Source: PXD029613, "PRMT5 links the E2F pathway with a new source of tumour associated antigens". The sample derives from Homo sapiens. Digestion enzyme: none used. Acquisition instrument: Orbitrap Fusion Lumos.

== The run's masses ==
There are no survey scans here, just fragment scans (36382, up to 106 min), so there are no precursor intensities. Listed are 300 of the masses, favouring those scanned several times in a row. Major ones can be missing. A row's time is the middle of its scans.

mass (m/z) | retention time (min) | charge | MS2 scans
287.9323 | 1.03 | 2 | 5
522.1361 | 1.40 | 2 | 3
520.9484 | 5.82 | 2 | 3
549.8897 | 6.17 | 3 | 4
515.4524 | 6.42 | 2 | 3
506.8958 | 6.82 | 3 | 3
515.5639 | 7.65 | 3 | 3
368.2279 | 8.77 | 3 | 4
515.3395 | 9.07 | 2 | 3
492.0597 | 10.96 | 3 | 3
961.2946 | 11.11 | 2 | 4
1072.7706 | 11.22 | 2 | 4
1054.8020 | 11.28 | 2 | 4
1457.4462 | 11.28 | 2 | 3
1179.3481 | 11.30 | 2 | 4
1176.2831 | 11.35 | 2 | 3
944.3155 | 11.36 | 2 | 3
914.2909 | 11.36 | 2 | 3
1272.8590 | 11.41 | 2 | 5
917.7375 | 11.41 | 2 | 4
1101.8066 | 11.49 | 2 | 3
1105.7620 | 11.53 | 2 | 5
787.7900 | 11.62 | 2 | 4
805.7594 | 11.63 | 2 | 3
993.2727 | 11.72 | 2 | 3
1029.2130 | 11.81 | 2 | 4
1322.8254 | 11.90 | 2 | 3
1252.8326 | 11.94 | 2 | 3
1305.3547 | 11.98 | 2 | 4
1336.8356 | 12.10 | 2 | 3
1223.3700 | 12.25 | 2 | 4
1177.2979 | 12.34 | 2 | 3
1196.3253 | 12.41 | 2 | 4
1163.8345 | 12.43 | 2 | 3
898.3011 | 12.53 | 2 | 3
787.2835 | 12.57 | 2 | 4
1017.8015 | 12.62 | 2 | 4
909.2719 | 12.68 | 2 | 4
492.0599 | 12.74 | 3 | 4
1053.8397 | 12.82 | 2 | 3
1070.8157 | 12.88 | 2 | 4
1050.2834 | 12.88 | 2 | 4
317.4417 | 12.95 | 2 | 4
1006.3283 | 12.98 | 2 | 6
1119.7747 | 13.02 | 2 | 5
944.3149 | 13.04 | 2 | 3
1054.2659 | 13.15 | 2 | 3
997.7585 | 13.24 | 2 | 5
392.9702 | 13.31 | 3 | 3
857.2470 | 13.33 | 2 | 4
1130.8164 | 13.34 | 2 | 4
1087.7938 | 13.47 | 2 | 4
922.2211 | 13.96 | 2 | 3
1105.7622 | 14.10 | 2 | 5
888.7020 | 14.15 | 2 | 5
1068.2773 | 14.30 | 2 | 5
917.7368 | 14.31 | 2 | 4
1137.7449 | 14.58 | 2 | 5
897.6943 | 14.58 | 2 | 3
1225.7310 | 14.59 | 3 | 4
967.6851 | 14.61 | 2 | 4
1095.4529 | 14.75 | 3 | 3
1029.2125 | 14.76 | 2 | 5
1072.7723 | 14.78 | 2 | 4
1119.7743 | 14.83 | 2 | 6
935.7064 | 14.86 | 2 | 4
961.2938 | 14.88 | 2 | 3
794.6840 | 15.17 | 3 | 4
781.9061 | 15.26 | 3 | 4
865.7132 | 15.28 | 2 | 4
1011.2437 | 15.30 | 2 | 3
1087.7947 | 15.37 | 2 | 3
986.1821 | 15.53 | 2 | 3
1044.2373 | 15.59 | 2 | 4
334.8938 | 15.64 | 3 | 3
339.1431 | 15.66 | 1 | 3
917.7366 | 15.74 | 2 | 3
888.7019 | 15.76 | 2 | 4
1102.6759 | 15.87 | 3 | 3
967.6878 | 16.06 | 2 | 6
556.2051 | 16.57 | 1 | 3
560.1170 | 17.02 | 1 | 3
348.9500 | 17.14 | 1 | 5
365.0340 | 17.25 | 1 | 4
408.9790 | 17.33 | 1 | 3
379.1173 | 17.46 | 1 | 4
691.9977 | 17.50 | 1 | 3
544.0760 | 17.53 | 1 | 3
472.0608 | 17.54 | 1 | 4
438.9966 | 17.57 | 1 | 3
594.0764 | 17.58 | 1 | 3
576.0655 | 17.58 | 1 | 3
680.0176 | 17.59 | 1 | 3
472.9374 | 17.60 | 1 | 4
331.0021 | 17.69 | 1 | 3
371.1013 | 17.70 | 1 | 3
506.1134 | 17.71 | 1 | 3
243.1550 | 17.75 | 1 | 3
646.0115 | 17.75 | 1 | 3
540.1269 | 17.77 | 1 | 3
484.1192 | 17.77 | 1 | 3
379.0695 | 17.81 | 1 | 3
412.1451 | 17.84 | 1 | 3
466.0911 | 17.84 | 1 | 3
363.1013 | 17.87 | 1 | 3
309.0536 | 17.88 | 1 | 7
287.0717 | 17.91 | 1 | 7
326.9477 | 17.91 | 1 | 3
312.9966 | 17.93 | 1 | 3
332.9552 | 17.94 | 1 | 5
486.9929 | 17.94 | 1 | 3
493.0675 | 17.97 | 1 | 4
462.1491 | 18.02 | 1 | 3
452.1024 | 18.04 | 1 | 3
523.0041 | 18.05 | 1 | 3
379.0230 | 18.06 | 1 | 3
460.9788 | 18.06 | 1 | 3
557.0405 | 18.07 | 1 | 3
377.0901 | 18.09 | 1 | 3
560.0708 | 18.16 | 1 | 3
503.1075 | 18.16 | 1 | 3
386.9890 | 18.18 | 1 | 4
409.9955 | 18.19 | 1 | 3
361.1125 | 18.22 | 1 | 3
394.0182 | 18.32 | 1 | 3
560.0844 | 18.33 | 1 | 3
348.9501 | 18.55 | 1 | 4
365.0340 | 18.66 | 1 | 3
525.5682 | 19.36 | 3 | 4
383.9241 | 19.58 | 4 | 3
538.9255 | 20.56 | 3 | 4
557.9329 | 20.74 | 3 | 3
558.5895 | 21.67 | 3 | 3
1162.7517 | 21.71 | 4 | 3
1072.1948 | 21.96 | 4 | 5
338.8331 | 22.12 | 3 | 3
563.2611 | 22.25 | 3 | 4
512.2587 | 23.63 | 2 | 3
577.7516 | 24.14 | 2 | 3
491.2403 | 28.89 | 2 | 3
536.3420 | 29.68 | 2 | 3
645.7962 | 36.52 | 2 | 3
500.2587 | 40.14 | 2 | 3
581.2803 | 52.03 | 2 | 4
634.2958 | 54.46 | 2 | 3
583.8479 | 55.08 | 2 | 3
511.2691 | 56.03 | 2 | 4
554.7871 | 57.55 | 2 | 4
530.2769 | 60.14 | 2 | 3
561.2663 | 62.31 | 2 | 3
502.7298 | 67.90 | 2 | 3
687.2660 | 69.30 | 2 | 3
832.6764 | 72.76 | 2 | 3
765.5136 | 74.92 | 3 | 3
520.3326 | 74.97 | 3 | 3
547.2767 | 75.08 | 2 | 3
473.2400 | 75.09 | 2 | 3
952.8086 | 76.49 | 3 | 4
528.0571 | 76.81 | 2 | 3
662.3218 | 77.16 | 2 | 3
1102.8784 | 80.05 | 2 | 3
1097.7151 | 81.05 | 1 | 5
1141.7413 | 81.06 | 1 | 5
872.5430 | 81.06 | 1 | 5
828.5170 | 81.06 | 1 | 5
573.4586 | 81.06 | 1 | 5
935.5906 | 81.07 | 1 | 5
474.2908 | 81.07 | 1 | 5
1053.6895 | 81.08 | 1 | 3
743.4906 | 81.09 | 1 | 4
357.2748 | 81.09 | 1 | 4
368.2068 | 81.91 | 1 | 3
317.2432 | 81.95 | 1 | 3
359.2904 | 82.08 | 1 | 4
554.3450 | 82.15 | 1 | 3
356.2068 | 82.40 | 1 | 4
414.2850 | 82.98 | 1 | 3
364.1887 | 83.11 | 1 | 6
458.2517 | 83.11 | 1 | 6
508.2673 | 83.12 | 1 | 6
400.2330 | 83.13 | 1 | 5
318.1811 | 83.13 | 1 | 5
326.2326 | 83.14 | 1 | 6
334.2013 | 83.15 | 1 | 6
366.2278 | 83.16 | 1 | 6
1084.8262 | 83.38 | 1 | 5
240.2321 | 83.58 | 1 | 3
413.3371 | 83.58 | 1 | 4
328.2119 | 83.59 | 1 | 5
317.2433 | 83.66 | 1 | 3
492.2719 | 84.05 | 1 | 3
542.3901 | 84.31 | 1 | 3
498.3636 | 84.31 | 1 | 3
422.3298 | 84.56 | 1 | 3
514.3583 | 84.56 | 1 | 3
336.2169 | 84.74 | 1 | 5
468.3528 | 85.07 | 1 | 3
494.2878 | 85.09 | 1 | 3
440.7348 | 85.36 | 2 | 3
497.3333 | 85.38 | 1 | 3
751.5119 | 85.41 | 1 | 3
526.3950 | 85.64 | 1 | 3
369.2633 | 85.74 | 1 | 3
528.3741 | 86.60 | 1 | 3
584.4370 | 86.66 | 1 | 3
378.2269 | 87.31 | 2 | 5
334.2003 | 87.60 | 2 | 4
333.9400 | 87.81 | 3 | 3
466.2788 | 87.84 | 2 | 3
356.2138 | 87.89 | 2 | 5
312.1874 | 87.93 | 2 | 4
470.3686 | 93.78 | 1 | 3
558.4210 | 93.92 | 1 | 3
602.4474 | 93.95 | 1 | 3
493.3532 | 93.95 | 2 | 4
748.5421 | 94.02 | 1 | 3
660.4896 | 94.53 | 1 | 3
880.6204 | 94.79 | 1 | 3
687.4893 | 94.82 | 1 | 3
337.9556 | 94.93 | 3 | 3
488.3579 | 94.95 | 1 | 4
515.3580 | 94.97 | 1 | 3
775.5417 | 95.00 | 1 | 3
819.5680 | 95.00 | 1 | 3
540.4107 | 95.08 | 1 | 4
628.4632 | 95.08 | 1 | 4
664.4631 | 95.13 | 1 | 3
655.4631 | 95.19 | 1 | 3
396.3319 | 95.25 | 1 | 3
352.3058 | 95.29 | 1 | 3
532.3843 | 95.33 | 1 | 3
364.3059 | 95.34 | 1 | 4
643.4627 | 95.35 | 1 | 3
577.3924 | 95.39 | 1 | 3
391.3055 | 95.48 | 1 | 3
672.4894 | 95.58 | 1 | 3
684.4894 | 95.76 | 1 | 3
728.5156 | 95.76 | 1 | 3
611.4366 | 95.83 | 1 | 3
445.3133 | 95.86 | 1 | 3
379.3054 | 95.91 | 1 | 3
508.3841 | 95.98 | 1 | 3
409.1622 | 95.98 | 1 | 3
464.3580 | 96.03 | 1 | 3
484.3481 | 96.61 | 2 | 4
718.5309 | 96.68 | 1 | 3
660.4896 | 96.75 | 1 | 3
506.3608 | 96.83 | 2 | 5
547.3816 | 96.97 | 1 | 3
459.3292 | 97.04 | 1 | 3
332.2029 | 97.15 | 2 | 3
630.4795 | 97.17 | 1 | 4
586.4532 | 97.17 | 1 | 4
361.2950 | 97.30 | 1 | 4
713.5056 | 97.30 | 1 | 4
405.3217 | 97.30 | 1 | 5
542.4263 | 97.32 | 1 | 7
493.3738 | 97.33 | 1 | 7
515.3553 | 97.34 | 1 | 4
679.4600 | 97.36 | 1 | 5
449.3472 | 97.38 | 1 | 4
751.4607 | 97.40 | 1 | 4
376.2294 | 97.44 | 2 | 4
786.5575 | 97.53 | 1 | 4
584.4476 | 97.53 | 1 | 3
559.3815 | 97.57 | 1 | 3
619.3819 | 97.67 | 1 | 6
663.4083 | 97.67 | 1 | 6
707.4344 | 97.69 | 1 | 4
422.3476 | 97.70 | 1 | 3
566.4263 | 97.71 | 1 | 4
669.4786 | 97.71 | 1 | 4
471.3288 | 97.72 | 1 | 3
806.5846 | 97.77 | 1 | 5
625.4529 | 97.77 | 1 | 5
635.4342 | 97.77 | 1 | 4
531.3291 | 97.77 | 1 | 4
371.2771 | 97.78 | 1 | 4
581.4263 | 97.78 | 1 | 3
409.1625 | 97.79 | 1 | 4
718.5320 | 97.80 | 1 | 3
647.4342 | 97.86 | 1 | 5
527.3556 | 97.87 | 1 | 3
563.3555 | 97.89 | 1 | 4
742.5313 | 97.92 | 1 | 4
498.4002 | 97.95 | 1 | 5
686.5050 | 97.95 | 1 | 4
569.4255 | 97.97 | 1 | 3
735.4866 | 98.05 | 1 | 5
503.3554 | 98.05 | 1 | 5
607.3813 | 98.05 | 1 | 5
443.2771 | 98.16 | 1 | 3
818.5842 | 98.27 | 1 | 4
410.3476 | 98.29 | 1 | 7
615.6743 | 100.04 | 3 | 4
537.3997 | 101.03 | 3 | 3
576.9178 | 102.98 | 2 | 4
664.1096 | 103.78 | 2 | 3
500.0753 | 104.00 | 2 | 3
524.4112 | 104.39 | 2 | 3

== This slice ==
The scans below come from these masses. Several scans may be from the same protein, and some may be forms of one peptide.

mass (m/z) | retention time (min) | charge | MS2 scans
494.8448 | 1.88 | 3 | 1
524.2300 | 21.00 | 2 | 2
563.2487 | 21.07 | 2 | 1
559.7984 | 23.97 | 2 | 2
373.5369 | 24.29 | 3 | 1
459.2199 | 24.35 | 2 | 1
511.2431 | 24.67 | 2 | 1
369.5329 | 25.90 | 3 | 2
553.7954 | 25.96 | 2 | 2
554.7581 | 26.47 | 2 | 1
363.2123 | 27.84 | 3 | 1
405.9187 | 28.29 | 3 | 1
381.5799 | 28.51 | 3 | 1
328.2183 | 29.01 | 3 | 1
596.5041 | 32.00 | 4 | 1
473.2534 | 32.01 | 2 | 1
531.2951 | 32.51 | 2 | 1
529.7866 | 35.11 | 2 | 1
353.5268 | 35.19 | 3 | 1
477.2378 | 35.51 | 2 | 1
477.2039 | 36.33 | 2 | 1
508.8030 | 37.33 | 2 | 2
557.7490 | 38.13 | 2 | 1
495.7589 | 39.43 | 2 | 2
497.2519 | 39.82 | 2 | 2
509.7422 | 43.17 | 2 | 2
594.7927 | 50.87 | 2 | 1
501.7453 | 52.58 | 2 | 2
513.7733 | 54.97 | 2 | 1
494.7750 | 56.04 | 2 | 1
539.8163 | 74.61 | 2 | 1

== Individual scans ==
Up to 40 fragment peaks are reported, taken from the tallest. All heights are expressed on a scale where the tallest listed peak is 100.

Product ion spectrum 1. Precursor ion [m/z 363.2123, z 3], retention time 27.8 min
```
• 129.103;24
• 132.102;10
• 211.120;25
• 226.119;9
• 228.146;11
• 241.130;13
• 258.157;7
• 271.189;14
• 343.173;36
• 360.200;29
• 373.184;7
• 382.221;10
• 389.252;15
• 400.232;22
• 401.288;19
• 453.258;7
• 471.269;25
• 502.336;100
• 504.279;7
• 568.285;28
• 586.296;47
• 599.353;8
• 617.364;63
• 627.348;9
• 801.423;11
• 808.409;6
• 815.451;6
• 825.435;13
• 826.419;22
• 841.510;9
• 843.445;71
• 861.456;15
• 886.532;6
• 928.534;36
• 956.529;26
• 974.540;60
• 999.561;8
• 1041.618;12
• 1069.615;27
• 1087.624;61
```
Rank 1: ARDKDTRIL - almost certain, 99%
Protein: Amyloid beta precursor protein binding family B member 2 (APBB2, Q92870)
Peak annotations: 132.10 is y1+, 211.12 is b2-NH3+, 228.15 is b2+, 258.16 is internal-TR, 343.17 is b3+, 373.18 is internal-DTR, 400.23 is internal-RDK, 401.29 is y3+, 453.26 is b4-H2O+, 471.27 is b4+, 502.34 is y4+, 568.29 is b5-H2O+, 586.30 is b5+, 599.35 is y5-H2O+, 617.36 is y5+, 815.45 is a7+, 825.44 is b7-H2O+, 826.42 is b7-NH3+, 843.45 is b7+, 928.53 is a8+, 956.53 is b8+, 999.56 is y8-NH3+, 1087.62 is precursor+

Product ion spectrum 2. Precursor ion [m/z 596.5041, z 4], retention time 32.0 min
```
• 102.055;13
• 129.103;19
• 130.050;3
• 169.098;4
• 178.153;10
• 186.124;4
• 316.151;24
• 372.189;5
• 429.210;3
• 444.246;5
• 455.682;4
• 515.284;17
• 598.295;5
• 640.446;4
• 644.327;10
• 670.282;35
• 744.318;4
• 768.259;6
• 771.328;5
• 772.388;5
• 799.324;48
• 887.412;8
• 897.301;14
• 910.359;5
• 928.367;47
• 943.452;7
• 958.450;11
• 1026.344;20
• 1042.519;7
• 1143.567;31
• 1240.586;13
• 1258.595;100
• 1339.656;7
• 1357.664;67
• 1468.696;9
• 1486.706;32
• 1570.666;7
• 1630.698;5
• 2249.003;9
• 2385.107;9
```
Rank 1: unassigned

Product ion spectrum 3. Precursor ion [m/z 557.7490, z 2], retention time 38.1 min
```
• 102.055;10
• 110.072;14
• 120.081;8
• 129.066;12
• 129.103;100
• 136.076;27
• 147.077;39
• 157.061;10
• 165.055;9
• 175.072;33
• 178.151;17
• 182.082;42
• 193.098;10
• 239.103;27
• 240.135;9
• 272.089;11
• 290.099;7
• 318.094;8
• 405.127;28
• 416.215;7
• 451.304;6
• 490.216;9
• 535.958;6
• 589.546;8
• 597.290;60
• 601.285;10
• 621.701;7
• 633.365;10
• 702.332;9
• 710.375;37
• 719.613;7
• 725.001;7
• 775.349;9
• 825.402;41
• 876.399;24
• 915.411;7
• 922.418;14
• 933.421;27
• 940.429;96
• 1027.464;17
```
Rank 1: SSDDIKETGY - almost certain, 99%
Protein: Pre-mRNA-processing-splicing factor 8 (PRPF8, Q6P2Q9)
Peak annotations: 102.06 is imm. E, 136.08 is imm. Y, 147.08 is a2+, 157.06 is b2-H2O+, 175.07 is b2+, 182.08 is y1+, 239.10 is y2+, 272.09 is b3-H2O+, 290.10 is b3+, 318.09 is internal-SDD, 405.13 is b4+, 416.22 is internal-KETG, 597.29 is y5+, 710.38 is y6+, 775.35 is b7+, 825.40 is y7+, 876.40 is b8+, 915.41 is b9-H2O+, 922.42 is y8-H2O+, 933.42 is b9+, 940.43 is y8+, 1027.46 is y9+

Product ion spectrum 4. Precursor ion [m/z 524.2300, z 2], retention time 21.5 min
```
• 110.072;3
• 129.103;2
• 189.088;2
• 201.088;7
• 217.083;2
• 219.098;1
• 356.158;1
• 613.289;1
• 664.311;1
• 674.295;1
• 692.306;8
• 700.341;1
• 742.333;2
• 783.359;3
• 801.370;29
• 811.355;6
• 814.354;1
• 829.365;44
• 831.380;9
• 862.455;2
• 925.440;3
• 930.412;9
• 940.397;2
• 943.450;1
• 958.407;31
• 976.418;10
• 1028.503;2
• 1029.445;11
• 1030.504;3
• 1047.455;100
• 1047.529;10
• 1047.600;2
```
Rank 1: SEMRTSHEA - almost certain, 99%
Protein: Lethal(3)malignant brain tumor-like protein 3 (L3MBTL3, Q96JM7)
Peak annotations: 110.07 is imm. H, 189.09 is a2+, 201.09 is y2-H2O+, 217.08 is b2+, 219.10 is y2+, 356.16 is y3+, 664.31 is a6+, 674.30 is b6-H2O+, 692.31 is b6+, 700.34 is y6+, 801.37 is a7+, 811.36 is b7-H2O+, 814.35 is y7-NH3+, 829.37 is b7+, 831.38 is y7+, 930.41 is a8+, 940.40 is b8-H2O+, 958.41 is b8+, 1047.46 is precursor+

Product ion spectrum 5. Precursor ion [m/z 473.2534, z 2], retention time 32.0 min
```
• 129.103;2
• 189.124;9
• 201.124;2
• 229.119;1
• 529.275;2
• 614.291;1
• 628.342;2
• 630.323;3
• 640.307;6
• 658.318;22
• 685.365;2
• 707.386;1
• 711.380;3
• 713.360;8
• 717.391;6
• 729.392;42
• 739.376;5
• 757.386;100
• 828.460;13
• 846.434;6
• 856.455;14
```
Rank 1: VEDRGTVVA - almost certain, 99%
Protein: Protein unc-45 homolog A (UNC45A, Q9H3U1)
Peak annotations: 189.12 is y2+, 201.12 is a2+, 229.12 is b2+, 630.32 is a6+, 640.31 is b6-H2O+, 658.32 is b6+, 717.39 is y7+, 729.39 is a7+, 739.38 is b7-H2O+, 757.39 is b7+, 828.46 is a8+, 846.43 is y8+, 856.46 is b8+

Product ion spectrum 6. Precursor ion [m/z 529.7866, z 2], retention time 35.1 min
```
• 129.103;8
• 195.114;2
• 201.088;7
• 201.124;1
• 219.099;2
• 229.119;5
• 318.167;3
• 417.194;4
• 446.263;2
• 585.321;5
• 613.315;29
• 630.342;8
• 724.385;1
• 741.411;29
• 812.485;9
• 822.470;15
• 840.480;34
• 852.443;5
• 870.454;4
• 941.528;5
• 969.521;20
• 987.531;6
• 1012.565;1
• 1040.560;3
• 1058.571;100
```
Rank 1: REMPVKVEA - almost certain, 99%
Protein: Importin-7 (IPO7, O95373)
Peak annotations: 201.09 is y2-H2O+, 201.12 is internal-VE-CO, 219.10 is y2+, 229.12 is internal-VE, 318.17 is y3+, 417.19 is b3+, 446.26 is y4+, 585.32 is a5+, 613.32 is b5+, 724.39 is b6-NH3+, 741.41 is b6+, 812.49 is a7+, 822.47 is b7-H2O+, 840.48 is b7+, 941.53 is a8+, 969.52 is b8+, 1058.57 is precursor+

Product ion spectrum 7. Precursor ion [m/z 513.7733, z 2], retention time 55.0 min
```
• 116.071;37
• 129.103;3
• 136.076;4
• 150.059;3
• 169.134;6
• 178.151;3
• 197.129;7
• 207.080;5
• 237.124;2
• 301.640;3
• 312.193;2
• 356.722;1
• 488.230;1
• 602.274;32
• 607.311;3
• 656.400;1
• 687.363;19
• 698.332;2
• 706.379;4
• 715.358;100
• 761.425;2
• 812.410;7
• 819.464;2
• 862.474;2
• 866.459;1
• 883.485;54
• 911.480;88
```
Rank 1: REMANLPVP - almost certain, 99%
Protein: Mitochondrial inner membrane protein OXA1L (OXA1L, Q15070)
Peak annotations: 116.07 is y1+, 197.13 is y2-H2O+, 301.64 is b5++, 312.19 is y3+, 488.23 is b4+, 602.27 is b5+, 687.36 is a6+, 698.33 is b6-NH3+, 715.36 is b6+, 812.41 is b7+, 883.49 is a8+, 911.48 is b8+
Likely also present: YTDKVVIGM (2+, m/z 513.27): 150.06 is y1+, 207.08 is y2+, 607.31 is b5+, 706.38 is b6+, 761.43 is y7+, 819.46 is b7+, 862.47 is y8+

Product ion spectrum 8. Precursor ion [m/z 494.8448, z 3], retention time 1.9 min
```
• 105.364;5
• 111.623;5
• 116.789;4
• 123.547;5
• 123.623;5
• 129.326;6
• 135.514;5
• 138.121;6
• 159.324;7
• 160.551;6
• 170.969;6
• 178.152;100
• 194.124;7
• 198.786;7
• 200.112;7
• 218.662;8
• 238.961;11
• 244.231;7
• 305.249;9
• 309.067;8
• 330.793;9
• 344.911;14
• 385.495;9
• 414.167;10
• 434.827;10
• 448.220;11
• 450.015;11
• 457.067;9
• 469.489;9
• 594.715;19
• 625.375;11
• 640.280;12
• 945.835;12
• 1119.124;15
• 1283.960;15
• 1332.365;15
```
Rank 1: unassigned

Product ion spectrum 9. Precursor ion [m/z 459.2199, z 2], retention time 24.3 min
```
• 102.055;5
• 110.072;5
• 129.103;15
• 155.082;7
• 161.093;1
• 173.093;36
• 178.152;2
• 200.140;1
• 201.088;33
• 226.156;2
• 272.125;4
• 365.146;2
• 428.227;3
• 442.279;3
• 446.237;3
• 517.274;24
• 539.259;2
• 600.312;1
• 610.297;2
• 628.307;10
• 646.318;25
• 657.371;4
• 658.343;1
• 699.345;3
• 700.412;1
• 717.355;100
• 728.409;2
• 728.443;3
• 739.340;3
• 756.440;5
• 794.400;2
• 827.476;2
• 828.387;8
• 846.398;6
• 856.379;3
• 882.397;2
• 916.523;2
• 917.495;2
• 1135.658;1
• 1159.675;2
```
Rank 1: AEAEARAEA - highly likely, 90%
Peak annotations: 102.06 is imm. E, 173.09 is a2+, 201.09 is b2+, 272.13 is b3+, 428.23 is y4-H2O+, 446.24 is y4+, 517.27 is y5+, 600.31 is a6+, 610.30 is b6-H2O+, 628.31 is b6+, 646.32 is y6+, 699.35 is b7+, 717.36 is y7+, 828.39 is b8+, 846.40 is y8+

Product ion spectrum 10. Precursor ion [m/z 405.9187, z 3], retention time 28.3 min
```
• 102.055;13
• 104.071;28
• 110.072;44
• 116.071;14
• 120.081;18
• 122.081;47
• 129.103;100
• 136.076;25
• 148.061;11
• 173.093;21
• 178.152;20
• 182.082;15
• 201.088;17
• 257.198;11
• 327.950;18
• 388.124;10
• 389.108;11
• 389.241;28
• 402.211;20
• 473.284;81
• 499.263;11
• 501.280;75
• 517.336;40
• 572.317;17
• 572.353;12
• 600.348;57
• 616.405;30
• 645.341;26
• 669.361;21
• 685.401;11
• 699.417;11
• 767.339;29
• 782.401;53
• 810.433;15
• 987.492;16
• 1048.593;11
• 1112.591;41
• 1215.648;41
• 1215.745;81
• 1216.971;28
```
Rank 1: SSRAVVVKKIE - almost certain, 99%
Protein: Keratin, type II cytoskeletal 8 (KRT8, P05787) (or a close relative)
Peak annotations: 102.06 is imm. E, 148.06 is y1+, 389.24 is y3+, 402.21 is b4+, 473.28 is a5+, 501.28 is b5+, 517.34 is y4+, 572.35 is a6+, 600.35 is b6+, 616.41 is y5+, 699.42 is b7+, 1215.75 is precursor+

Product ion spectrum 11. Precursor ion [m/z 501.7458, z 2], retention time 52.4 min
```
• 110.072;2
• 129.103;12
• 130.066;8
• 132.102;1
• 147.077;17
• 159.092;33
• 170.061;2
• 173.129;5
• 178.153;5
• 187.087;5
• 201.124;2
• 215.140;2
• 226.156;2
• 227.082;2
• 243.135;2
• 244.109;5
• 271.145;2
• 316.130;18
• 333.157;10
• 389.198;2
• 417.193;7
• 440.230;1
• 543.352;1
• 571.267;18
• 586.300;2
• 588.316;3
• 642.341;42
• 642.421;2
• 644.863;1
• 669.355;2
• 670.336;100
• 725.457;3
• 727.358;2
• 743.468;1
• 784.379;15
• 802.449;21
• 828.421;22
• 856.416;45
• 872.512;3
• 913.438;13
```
Rank 1: REMPGVWGA - almost certain, 99%
Protein: Cip1-interacting zinc finger protein (CIZ1, Q9ULV3)
Peak annotations: 147.08 is y2+, 159.09 is imm. W, 244.11 is internal-WG, 333.16 is y3+, 389.20 is a3+, 417.19 is b3+, 440.23 is internal-PGVW, 571.27 is b5+, 586.30 is y6+, 642.34 is a6+, 670.34 is b6+, 828.42 is a7+, 856.42 is b7+, 913.44 is b8+

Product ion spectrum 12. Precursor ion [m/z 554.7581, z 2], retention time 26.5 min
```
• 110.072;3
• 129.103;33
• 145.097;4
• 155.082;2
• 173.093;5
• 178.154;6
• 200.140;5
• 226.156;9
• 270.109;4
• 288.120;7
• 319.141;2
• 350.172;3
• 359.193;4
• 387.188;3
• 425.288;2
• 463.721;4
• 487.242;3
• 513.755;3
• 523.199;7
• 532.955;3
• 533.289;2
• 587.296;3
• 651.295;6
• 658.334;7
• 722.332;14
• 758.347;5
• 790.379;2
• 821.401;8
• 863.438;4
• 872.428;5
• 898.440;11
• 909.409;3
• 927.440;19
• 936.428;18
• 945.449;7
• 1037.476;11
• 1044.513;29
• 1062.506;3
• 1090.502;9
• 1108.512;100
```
Rank 1: ATDVAKGM(ox)HY - almost certain, 99%
Protein: Mitogen-activated protein kinase kinase kinase 20 (MAP3K20, Q9NYL2)
Peak annotations: 110.07 is imm. H, 145.10 is a2+, 155.08 is b2-H2O+, 173.09 is b2+, 270.11 is b3-H2O+, 288.12 is b3+, 319.14 is y2+, 359.19 is a4+, 387.19 is b4+, 523.20 is y4+, 587.30 is y5-CH4SO+, 651.30 is y5+, 658.33 is y6-CH4SO+, 722.33 is y6+, 790.38 is b8+, 821.40 is y7+, 863.44 is b9-CH4SO+, 872.43 is y8-CH4SO+, 927.44 is b9+, 936.43 is y8+, 1037.48 is y9+, 1108.51 is precursor+

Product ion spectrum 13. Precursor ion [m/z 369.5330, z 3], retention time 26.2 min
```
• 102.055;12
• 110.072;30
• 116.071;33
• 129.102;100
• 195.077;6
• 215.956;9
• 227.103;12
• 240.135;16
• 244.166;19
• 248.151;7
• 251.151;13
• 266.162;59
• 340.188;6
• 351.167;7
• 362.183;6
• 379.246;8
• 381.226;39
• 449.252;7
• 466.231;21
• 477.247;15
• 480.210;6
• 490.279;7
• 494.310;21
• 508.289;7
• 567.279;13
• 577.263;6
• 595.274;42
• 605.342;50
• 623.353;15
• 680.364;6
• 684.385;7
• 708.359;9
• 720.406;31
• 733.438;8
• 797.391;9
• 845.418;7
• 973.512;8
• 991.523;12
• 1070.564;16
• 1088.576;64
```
Rank 1: EEKPEIHKP - almost certain, 99%
Protein: WD repeat and HMG-box DNA-binding protein 1 (WDHD1, O75717)
Peak annotations: 102.06 is a1+, 110.07 is imm. H, 116.07 is y1+, 227.10 is internal-PE, 244.17 is y2+, 251.15 is internal-IH, 266.16 is internal-HK, 340.19 is internal-PEI, 379.25 is internal-IHK, 381.23 is y3+, 466.23 is b4-H2O+, 477.25 is internal-PEIH, 494.31 is y4+, 508.29 is internal-EIHK, 595.27 is b5-H2O+, 605.34 is y5-H2O+, 623.35 is y5+, 708.36 is b6-H2O+, 720.41 is y6+, 845.42 is b7-H2O+, 973.51 is b8-H2O+, 991.52 is b8+

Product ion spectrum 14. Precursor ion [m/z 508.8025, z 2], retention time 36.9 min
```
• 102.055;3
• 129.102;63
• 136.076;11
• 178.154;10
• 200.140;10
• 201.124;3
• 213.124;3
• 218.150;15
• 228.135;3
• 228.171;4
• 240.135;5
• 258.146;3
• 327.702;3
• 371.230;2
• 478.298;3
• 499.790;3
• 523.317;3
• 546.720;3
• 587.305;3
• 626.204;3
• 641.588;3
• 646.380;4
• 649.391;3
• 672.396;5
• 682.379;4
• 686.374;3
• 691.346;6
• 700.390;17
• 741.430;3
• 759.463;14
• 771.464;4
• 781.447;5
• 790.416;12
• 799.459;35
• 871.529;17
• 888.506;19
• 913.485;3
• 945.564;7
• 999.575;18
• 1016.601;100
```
Rank 1: KEIESIVKA - almost certain, 99%
Protein: Iron-sulfur cluster co-chaperone protein HscB (HSCB, Q8IWL3)
Peak annotations: 102.06 is imm. E, 200.14 is y2-H2O+, 201.12 is y2-NH3+, 218.15 is y2+, 240.14 is b2-H2O+, 258.15 is b2+, 371.23 is b3+, 587.31 is b5+, 646.38 is y6+, 672.40 is a6+, 682.38 is b6-H2O+, 700.39 is b6+, 759.46 is y7+, 771.46 is a7+, 781.45 is b7-H2O+, 799.46 is b7+, 888.51 is y8+, 1016.60 is precursor+

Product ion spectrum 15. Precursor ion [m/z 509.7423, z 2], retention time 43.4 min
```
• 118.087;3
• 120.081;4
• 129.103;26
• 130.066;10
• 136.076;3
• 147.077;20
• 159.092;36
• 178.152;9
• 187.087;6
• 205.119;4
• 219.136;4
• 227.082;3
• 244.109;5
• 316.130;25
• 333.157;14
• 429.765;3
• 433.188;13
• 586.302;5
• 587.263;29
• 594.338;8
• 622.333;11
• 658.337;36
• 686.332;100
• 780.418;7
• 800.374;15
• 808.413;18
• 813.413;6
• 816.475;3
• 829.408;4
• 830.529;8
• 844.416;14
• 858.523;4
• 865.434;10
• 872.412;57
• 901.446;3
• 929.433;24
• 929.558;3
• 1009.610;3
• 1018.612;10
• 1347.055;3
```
Against scan 11, this peptide measures about 15.99 Da heavier. The peaks in common include that scan's y2+, y3+ and y6+. Moved by the same mass: that scan's b3+ to 433.19, b5+ to 587.26, b6+ to 686.33, b7+ to 872.41, b8+ to 929.43.
Rank 1: REM(ox)PGVWGA - almost certain, 99%
Protein: Cip1-interacting zinc finger protein (CIZ1, Q9ULV3)
Peak annotations: 147.08 is y2+, 159.09 is imm. W, 244.11 is internal-WG, 333.16 is y3+, 433.19 is b3+, 586.30 is y6+, 587.26 is b5+, 622.33 is b6-CH4SO+, 658.34 is a6+, 686.33 is b6+, 808.41 is b7-CH4SO+, 844.42 is a7+, 865.43 is b8-CH4SO+, 872.41 is b7+, 929.43 is b8+

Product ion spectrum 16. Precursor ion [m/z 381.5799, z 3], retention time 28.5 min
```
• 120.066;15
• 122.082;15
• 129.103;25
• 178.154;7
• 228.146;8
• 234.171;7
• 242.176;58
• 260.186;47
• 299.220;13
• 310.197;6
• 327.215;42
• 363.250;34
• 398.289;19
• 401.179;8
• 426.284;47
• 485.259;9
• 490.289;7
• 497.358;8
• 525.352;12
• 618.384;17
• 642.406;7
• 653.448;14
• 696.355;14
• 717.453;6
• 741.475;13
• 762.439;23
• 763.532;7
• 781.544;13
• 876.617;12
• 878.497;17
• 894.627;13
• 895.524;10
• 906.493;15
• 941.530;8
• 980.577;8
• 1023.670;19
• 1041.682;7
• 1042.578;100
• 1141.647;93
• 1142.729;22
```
Rank 1: RAVVVKKIET - almost certain, 99%
Protein: Keratin, type II cytoskeletal 8 (KRT8, P05787) (or a close relative)
Peak annotations: 120.07 is y1+, 228.15 is b2+, 299.22 is a3+, 327.22 is b3+, 398.29 is a4+, 426.28 is b4+, 490.29 is y4+, 497.36 is a5+, 525.35 is b5+, 618.38 is y5+, 653.45 is b6+, 717.45 is y6+, 763.53 is b7-H2O+, 781.54 is b7+, 876.62 is b8-H2O+, 894.63 is b8+, 1023.67 is b9+, 1142.73 is precursor+

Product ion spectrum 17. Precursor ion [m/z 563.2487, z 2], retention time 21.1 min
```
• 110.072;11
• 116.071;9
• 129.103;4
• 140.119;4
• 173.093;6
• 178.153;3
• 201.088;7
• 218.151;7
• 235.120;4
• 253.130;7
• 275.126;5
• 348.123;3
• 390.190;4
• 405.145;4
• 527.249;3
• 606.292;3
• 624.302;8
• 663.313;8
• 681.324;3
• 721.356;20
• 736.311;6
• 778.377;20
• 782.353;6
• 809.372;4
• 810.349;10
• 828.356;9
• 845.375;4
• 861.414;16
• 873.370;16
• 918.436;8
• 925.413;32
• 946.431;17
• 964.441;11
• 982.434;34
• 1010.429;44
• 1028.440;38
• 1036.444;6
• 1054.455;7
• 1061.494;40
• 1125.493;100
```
Rank 1: AEM(ox)GPPHHHP - almost certain, 99%
Protein: Calcium homeostasis endoplasmic reticulum protein (CHERP, Q8IWX8)
Peak annotations: 110.07 is imm. H, 116.07 is y1+, 173.09 is a2+, 201.09 is b2+, 235.12 is y2-H2O+, 253.13 is y2+, 348.12 is b3+, 390.19 is y3+, 405.15 is b4+, 527.25 is y4+, 606.29 is internal-PPHHH, 624.30 is y5+, 721.36 is y6+, 736.31 is b7+, 778.38 is y7+, 809.37 is b8-CH4SO+, 845.38 is a8+, 861.41 is y8-CH4SO+, 873.37 is b8+, 925.41 is y8+, 946.43 is b9-CH4SO+, 982.43 is a9+, 1010.43 is b9+, 1036.44 is y9-H2O+, 1054.46 is y9+, 1125.49 is precursor+

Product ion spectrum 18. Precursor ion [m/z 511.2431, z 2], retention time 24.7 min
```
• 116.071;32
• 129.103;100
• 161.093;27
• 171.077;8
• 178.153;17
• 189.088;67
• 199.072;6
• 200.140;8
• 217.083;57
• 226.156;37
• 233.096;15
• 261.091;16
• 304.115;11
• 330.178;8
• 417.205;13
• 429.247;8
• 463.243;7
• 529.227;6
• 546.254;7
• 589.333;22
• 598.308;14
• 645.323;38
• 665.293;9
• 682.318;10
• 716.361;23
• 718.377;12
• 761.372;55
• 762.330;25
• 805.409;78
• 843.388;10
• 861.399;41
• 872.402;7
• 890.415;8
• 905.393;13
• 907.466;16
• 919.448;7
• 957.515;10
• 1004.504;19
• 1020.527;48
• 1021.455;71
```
Rank 1: SESESNKVAA - almost certain, 99%
Protein: Nuclear pore complex protein Nup50 (NUP50, Q9UKX7)
Peak annotations: 161.09 is y2+, 189.09 is a2+, 199.07 is b2-H2O+, 217.08 is b2+, 304.12 is b3+, 330.18 is internal-SNK, 429.25 is internal-SNKV, 589.33 is y6+, 718.38 is y7+, 762.33 is b7+, 805.41 is y8+, 843.39 is b8-H2O+, 861.40 is b8+

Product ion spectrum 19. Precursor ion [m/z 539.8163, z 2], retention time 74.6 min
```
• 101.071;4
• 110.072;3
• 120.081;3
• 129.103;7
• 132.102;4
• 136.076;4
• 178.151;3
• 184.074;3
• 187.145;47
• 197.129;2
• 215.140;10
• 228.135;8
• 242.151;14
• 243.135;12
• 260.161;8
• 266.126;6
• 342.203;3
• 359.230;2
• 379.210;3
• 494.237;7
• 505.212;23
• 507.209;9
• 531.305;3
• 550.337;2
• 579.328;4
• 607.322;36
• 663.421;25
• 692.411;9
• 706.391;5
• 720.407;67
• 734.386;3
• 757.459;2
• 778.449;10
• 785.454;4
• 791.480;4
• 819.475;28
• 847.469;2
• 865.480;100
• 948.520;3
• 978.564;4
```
Rank 1: HQIDLIVQL - highly likely, 90% or IENLIHVQI - less likely, 5%
The evidence is split between these peptides.
Peak annotations (best match): 101.07 is imm. Q, 110.07 is imm. H, 132.10 is y1+, 242.15 is y2-H2O+, 243.14 is y2-NH3+, 260.16 is y2+, 266.13 is b2+, 342.20 is y3-NH3+, 359.23 is y3+, 379.21 is b3+, 494.24 is b4+, 531.31 is precursor-NH3++, 579.33 is a5+, 607.32 is b5+, 692.41 is a6+, 720.41 is b6+, 791.48 is a7+, 819.48 is b7+
Likely also present: TLSDLRVYL (2+, m/z 540.31): 215.14 is b2+, 550.34 is y4+, 663.42 is y5+, 778.45 is y6+, 785.45 is b7+, 865.48 is y7+, 948.52 is b8+, 978.56 is y8+

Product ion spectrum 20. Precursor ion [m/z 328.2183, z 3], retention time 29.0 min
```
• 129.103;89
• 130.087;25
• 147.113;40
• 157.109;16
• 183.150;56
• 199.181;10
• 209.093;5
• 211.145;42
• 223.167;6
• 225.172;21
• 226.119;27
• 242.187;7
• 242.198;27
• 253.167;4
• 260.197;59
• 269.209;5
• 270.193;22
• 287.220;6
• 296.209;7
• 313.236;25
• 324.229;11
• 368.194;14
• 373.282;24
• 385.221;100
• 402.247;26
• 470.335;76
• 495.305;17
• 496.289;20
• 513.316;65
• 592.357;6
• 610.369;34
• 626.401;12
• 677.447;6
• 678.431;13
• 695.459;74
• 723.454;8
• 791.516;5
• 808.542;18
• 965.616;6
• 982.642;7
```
Rank 1: RIDKPILK - almost certain, 99%
Protein: Large ribosomal subunit protein uL2 (RPL8, P62917)
Peak annotations: 129.10 is y1-H2O+, 130.09 is y1-NH3+, 147.11 is y1+, 183.15 is internal-PI-CO, 211.15 is internal-PI, 242.19 is y2-H2O+, 242.20 is a2+, 253.17 is b2-NH3+, 260.20 is y2+, 270.19 is b2+, 324.23 is internal-PIL, 368.19 is b3-NH3+, 373.28 is y3+, 385.22 is b3+, 470.34 is y4+, 495.31 is b4-H2O+, 496.29 is b4-NH3+, 513.32 is b4+, 592.36 is b5-H2O+, 610.37 is b5+, 695.46 is a6+, 723.45 is b6+, 982.64 is precursor+

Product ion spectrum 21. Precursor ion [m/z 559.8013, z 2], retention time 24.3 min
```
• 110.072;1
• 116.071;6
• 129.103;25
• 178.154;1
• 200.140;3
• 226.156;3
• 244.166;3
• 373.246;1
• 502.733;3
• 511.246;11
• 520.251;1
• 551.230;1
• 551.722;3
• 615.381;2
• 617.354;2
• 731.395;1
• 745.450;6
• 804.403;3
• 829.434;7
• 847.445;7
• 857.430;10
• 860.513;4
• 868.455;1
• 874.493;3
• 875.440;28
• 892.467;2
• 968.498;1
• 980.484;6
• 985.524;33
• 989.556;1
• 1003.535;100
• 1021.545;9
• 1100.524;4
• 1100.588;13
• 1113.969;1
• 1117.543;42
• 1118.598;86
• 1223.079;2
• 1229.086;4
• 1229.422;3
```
Rank 1: EEKRNFAKP - almost certain, 99%
Protein: Ubinuclein-1 (UBN1, Q9NPG3)
Peak annotations: 116.07 is y1+, 200.14 is internal-AK, 226.16 is y2-H2O+, 244.17 is y2+, 804.40 is b6+, 847.45 is a7+, 857.43 is b7-H2O+, 860.51 is y7+, 875.44 is b7+, 985.52 is b8-H2O+, 989.56 is y8+, 1003.54 is b8+, 1118.60 is precursor+

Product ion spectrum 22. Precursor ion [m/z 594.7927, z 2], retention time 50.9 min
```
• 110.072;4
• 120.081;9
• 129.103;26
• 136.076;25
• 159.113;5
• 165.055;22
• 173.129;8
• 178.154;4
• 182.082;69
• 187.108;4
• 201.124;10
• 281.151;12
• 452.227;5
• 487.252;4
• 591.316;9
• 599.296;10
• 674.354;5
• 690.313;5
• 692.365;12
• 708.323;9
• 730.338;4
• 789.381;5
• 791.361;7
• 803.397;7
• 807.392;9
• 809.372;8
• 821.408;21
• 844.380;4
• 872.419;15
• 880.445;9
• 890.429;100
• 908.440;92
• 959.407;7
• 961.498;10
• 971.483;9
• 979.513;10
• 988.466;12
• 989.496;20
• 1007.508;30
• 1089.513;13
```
Rank 1: VTDKFTESVY - almost certain, 99%
Protein: BLOC-1-related complex subunit 8 (BORCS8, Q96FH0)
Peak annotations: 120.08 is imm. F, 136.08 is imm. Y, 159.11 is internal-SV-CO, 173.13 is a2+, 182.08 is y1+, 187.11 is internal-SV, 201.12 is b2+, 281.15 is y2+, 591.32 is b5+, 674.35 is b6-H2O+, 692.37 is b6+, 803.40 is b7-H2O+, 821.41 is b7+, 880.45 is a8+, 890.43 is b8-H2O+, 908.44 is b8+, 979.51 is a9+, 988.47 is y8+, 989.50 is b9-H2O+, 1007.51 is b9+, 1089.51 is y9+

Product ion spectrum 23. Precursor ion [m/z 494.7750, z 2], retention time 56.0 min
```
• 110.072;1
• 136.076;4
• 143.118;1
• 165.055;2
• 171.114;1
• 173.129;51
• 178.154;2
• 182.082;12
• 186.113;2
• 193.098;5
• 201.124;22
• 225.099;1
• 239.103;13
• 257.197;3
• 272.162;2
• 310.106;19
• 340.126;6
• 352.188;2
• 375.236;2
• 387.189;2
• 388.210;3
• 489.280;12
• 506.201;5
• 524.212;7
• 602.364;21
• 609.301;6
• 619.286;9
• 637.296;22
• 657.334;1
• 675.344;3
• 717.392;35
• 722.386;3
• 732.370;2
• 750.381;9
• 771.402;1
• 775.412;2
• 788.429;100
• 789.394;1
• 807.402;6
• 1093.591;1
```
Rank 1: SLADLNSRL - almost certain, 99%
Protein: Mitochondrial amidoxime-reducing component 1 (MTARC1, Q5VT66)
Peak annotations: 173.13 is a2+, 201.12 is b2+, 272.16 is b3+, 375.24 is y3+, 387.19 is b4+, 489.28 is y4+, 602.36 is y5+, 717.39 is y6+, 771.40 is y7-NH3+, 788.43 is y7+

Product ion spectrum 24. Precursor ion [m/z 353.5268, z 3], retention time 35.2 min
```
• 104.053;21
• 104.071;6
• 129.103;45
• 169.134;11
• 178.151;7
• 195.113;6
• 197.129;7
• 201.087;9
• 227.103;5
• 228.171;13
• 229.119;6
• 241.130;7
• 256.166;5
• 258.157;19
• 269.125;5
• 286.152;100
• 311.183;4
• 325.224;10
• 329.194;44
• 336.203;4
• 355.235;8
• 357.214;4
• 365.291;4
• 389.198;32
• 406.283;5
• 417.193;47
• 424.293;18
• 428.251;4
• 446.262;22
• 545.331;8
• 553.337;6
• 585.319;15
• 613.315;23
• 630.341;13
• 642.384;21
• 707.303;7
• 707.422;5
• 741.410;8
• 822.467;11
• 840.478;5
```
The same neutral mass as scan 6, in a different charge state and at about the same time. Recurring here: that scan's b3+, b5+, b6+, b7+ and y4+.
Rank 1: REMPVKVEA - almost certain, 99%
Protein: Importin-7 (IPO7, O95373)
Peak annotations: 104.05 is imm. M, 169.13 is internal-PV-CO, 197.13 is internal-PV, 201.09 is y2-H2O+, 228.17 is internal-VK, 229.12 is internal-VE, 258.16 is a2+, 269.13 is b2-NH3+, 286.15 is b2+, 325.22 is internal-PVK, 357.21 is internal-KVE, 389.20 is a3+, 417.19 is b3+, 424.29 is internal-PVKV, 428.25 is y4-H2O+, 446.26 is y4+, 545.33 is y5+, 553.34 is internal-PVKVE, 585.32 is a5+, 613.32 is b5+, 642.38 is y6+, 741.41 is b6+, 822.47 is b7-H2O+, 840.48 is b7+

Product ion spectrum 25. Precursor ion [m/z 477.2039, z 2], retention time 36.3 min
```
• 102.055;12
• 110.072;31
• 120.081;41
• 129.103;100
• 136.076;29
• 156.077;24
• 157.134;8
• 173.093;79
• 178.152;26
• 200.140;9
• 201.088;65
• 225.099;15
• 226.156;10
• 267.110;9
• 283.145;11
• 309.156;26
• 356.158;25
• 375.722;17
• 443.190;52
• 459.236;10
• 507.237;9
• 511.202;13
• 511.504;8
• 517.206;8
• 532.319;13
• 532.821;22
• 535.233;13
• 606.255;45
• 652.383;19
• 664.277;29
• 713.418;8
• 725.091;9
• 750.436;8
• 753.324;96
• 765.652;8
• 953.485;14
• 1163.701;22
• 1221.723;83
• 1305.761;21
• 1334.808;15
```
Rank 1: AEFYSHEA - almost certain, 99%
Protein: Arachidonate 12-lipoxygenase, 12R-type (ALOX12B, O75342)
Peak annotations: 102.06 is imm. E, 110.07 is imm. H, 120.08 is imm. F, 136.08 is imm. Y, 173.09 is a2+, 201.09 is b2+, 225.10 is internal-SH, 267.11 is internal-HE, 356.16 is y3+, 443.19 is y4+, 517.21 is internal-YSHE, 535.23 is internal-FYSH, 606.26 is y5+, 753.32 is y6+

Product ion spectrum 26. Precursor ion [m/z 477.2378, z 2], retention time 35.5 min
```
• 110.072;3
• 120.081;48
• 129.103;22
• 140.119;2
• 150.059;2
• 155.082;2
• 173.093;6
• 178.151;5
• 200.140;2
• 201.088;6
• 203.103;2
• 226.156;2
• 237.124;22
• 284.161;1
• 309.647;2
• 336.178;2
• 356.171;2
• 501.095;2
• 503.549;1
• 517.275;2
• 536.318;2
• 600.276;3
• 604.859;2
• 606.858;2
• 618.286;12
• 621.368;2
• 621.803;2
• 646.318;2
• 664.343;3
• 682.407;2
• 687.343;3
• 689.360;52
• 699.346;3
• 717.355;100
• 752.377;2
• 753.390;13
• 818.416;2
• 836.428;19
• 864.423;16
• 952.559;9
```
Rank 1: AESRSSVFA - more likely than not, 80% or another sequence or form - less likely, 20%
Protein: NADH dehydrogenase (ubiquinone) complex I, assembly factor 6 (NDUFAF6, Q330K2), if the peptide is right
Peak annotations: 120.08 is imm. F, 173.09 is a2+, 201.09 is b2+, 237.12 is y2+, 309.65 is b6++, 600.28 is b6-H2O+, 618.29 is b6+, 689.36 is a7+, 699.35 is b7-H2O+, 717.36 is b7+, 753.39 is y7+, 836.43 is a8+, 864.42 is b8+

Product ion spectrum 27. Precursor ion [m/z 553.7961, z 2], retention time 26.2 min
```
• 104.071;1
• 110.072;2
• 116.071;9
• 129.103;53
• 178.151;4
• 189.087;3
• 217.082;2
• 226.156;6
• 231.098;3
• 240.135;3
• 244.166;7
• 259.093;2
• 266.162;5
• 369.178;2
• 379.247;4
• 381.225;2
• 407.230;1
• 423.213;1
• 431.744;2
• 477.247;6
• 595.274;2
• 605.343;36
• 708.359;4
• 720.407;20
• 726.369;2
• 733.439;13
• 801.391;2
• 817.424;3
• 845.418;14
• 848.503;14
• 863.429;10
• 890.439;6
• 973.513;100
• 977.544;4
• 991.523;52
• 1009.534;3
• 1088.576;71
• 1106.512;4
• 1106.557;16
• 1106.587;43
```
The same neutral mass as scan 13, in a different charge state and at about the same time. Recurring here: scan 13's b8+, y1+, y2+, y3+ and y6+.
Rank 1: EEKPEIHKP - almost certain, 99%
Protein: WD repeat and HMG-box DNA-binding protein 1 (WDHD1, O75717)
Peak annotations: 110.07 is imm. H, 116.07 is y1+, 226.16 is y2-H2O+, 231.10 is a2+, 244.17 is y2+, 259.09 is b2+, 266.16 is internal-HK, 369.18 is b3-H2O+, 379.25 is internal-IHK, 381.23 is y3+, 423.21 is b7-H2O++, 477.25 is internal-PEIH, 595.27 is b5-H2O+, 605.34 is y5-H2O+, 708.36 is b6-H2O+, 720.41 is y6+, 726.37 is b6+, 845.42 is b7-H2O+, 848.50 is y7+, 863.43 is b7+, 973.51 is b8-H2O+, 977.54 is y8+, 991.52 is b8+, 1106.59 is precursor+

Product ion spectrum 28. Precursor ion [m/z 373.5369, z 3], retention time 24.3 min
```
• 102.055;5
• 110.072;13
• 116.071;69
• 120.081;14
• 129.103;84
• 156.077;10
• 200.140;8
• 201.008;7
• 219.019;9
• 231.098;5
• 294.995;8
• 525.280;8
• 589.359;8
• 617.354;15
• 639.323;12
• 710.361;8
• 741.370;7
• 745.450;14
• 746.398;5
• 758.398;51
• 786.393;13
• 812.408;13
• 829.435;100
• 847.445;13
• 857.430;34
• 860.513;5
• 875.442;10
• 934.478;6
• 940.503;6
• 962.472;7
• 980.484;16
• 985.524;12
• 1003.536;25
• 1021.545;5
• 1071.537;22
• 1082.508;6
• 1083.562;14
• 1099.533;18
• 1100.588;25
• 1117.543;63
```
Same neutral mass as scan 21, at another charge and at about the same time. The peaks in common include that scan's b7+, b8+, y1+ and y7+.
Rank 1: EEKRNFAKP - highly likely, 90%
Protein: Ubinuclein-1 (UBN1, Q9NPG3)
Peak annotations: 102.06 is a1+, 116.07 is y1+, 120.08 is imm. F, 231.10 is a2+, 525.28 is b4-H2O+, 639.32 is b5-H2O+, 786.39 is b6-H2O+, 847.45 is a7+, 857.43 is b7-H2O+, 860.51 is y7+, 875.44 is b7+, 985.52 is b8-H2O+, 1003.54 is b8+

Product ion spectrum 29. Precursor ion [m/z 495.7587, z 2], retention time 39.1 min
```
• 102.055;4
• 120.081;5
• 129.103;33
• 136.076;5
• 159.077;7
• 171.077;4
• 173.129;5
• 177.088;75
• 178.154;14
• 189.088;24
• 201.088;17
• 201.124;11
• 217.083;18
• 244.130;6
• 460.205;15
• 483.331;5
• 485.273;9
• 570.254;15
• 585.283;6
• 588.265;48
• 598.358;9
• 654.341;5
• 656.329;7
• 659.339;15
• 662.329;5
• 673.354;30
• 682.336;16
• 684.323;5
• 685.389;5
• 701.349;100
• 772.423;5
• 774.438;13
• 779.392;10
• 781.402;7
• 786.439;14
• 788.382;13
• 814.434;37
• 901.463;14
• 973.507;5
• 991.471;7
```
Rank 1: SEDKQILSA - almost certain, 99%
Protein: Serine-threonine kinase receptor-associated protein (STRAP, Q9Y3F4)
Peak annotations: 102.06 is imm. E, 159.08 is y2-H2O+, 173.13 is internal-LS-CO, 177.09 is y2+, 189.09 is a2+, 201.12 is internal-LS, 217.08 is b2+, 244.13 is internal-DK, 460.21 is b4+, 483.33 is internal-KQIL, 485.27 is internal-DKQI, 570.25 is b5-H2O+, 588.27 is b5+, 673.35 is a6+, 684.32 is b6-NH3+, 701.35 is b6+, 774.44 is y7+, 786.44 is a7+, 814.43 is b7+, 901.46 is b8+

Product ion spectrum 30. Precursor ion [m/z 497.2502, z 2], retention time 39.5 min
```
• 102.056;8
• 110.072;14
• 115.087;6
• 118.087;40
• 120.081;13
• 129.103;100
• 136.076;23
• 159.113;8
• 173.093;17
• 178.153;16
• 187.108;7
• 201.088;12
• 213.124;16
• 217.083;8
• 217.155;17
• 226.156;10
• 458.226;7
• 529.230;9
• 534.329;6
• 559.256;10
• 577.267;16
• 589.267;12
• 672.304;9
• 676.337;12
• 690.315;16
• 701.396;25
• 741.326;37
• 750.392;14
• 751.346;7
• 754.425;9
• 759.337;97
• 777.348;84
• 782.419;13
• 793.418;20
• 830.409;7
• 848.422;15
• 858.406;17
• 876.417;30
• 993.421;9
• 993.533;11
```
Rank 1: AEKEMTSVV - almost certain, 99%
Protein: Bromodomain adjacent to zinc finger domain protein 2A (BAZ2A, Q9UIF9)
Peak annotations: 102.06 is imm. E, 118.09 is y1+, 159.11 is internal-SV-CO, 173.09 is a2+, 187.11 is internal-SV, 201.09 is b2+, 217.16 is y2+, 458.23 is b4+, 589.27 is b5+, 672.30 is b6-H2O+, 690.32 is b6+, 759.34 is b7-H2O+, 777.35 is b7+, 793.42 is y7+, 848.42 is a8+, 858.41 is b8-H2O+, 876.42 is b8+

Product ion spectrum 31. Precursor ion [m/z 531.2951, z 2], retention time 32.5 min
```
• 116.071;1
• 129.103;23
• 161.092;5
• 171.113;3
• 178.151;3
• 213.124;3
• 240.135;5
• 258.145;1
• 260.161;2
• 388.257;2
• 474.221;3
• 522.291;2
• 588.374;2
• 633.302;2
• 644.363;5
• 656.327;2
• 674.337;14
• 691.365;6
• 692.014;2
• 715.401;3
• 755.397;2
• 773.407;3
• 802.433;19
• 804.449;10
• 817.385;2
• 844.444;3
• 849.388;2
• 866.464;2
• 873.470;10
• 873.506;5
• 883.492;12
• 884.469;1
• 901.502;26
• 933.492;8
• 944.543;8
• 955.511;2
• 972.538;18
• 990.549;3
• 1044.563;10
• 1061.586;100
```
Rank 1: KETDSLKVAA - almost certain, 99%
Protein: Bromodomain adjacent to zinc finger domain protein 2A (BAZ2A, Q9UIF9)
Peak annotations: 161.09 is y2+, 240.14 is b2-H2O+, 258.15 is b2+, 260.16 is y3+, 388.26 is y4+, 474.22 is b4+, 522.29 is precursor-H2O++, 588.37 is y6+, 656.33 is b6-H2O+, 674.34 is b6+, 802.43 is b7+, 804.45 is y8+, 873.51 is a8+, 883.49 is b8-H2O+, 884.47 is b8-NH3+, 901.50 is b8+, 933.49 is y9+, 944.54 is a9+, 955.51 is b9-NH3+, 972.54 is b9+, 1061.59 is precursor+

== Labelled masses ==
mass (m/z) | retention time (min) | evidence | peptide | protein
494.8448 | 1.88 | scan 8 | unlabelled | -
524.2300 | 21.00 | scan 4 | SEMRTSHEA | L3MBTL3
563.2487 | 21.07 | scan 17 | AEM(ox)GPPHHHP | CHERP
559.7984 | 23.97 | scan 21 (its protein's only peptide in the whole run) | EEKRNFAKP | UBN1 (rests on one peptide)
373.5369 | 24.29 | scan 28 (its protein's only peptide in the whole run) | EEKRNFAKP | UBN1 (rests on one peptide)
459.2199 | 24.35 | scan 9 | AEAEARAEA | -
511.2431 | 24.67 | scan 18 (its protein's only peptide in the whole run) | SESESNKVAA | NUP50 (rests on one peptide)
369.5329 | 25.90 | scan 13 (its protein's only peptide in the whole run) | EEKPEIHKP | WDHD1 (rests on one peptide)
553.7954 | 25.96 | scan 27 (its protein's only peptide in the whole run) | EEKPEIHKP | WDHD1 (rests on one peptide)
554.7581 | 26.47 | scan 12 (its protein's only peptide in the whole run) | ATDVAKGM(ox)HY | MAP3K20 (rests on one peptide)
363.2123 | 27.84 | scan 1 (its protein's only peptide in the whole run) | ARDKDTRIL | APBB2 (rests on one peptide)
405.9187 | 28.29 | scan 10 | SSRAVVVKKIE | KRT8 (or a close relative)
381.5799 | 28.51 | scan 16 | RAVVVKKIET | KRT8 (or a close relative)
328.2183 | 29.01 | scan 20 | RIDKPILK | RPL8
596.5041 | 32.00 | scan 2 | unlabelled | -
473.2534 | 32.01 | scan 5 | VEDRGTVVA | UNC45A
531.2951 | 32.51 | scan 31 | KETDSLKVAA | BAZ2A
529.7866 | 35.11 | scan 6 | REMPVKVEA | IPO7
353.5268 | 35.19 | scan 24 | REMPVKVEA | IPO7
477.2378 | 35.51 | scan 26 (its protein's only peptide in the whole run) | AESRSSVFA (uncertain) | NDUFAF6, if the peptide is right (rests on one peptide)
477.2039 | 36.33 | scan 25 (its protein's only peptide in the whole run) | AEFYSHEA | ALOX12B (rests on one peptide)
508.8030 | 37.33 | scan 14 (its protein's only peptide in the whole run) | KEIESIVKA | HSCB (rests on one peptide)
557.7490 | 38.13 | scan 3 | SSDDIKETGY | PRPF8
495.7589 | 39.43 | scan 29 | SEDKQILSA | STRAP
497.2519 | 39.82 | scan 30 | AEKEMTSVV | BAZ2A
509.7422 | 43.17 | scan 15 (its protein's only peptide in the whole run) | REM(ox)PGVWGA | CIZ1 (rests on one peptide)
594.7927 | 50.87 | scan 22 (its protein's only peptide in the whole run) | VTDKFTESVY | BORCS8 (rests on one peptide)
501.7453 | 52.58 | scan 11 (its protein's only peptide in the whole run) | REMPGVWGA | CIZ1 (rests on one peptide)
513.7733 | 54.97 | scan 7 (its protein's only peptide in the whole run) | REMANLPVP | OXA1L (rests on one peptide)
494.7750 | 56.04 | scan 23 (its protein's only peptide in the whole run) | SLADLNSRL | MTARC1 (rests on one peptide)
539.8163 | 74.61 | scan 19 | HQIDLIVQL | -

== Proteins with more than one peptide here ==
- Scans 10 and 16: 2 peptides of Keratin, type II cytoskeletal 8 (KRT8, P05787). These scans cover residues 457-468 of its 483 residues.
- Scans 30 and 31: 2 peptides of Bromodomain adjacent to zinc finger domain protein 2A (BAZ2A, Q9UIF9). These scans cover residues 219-227 and 1151-1160 of its 1905 residues.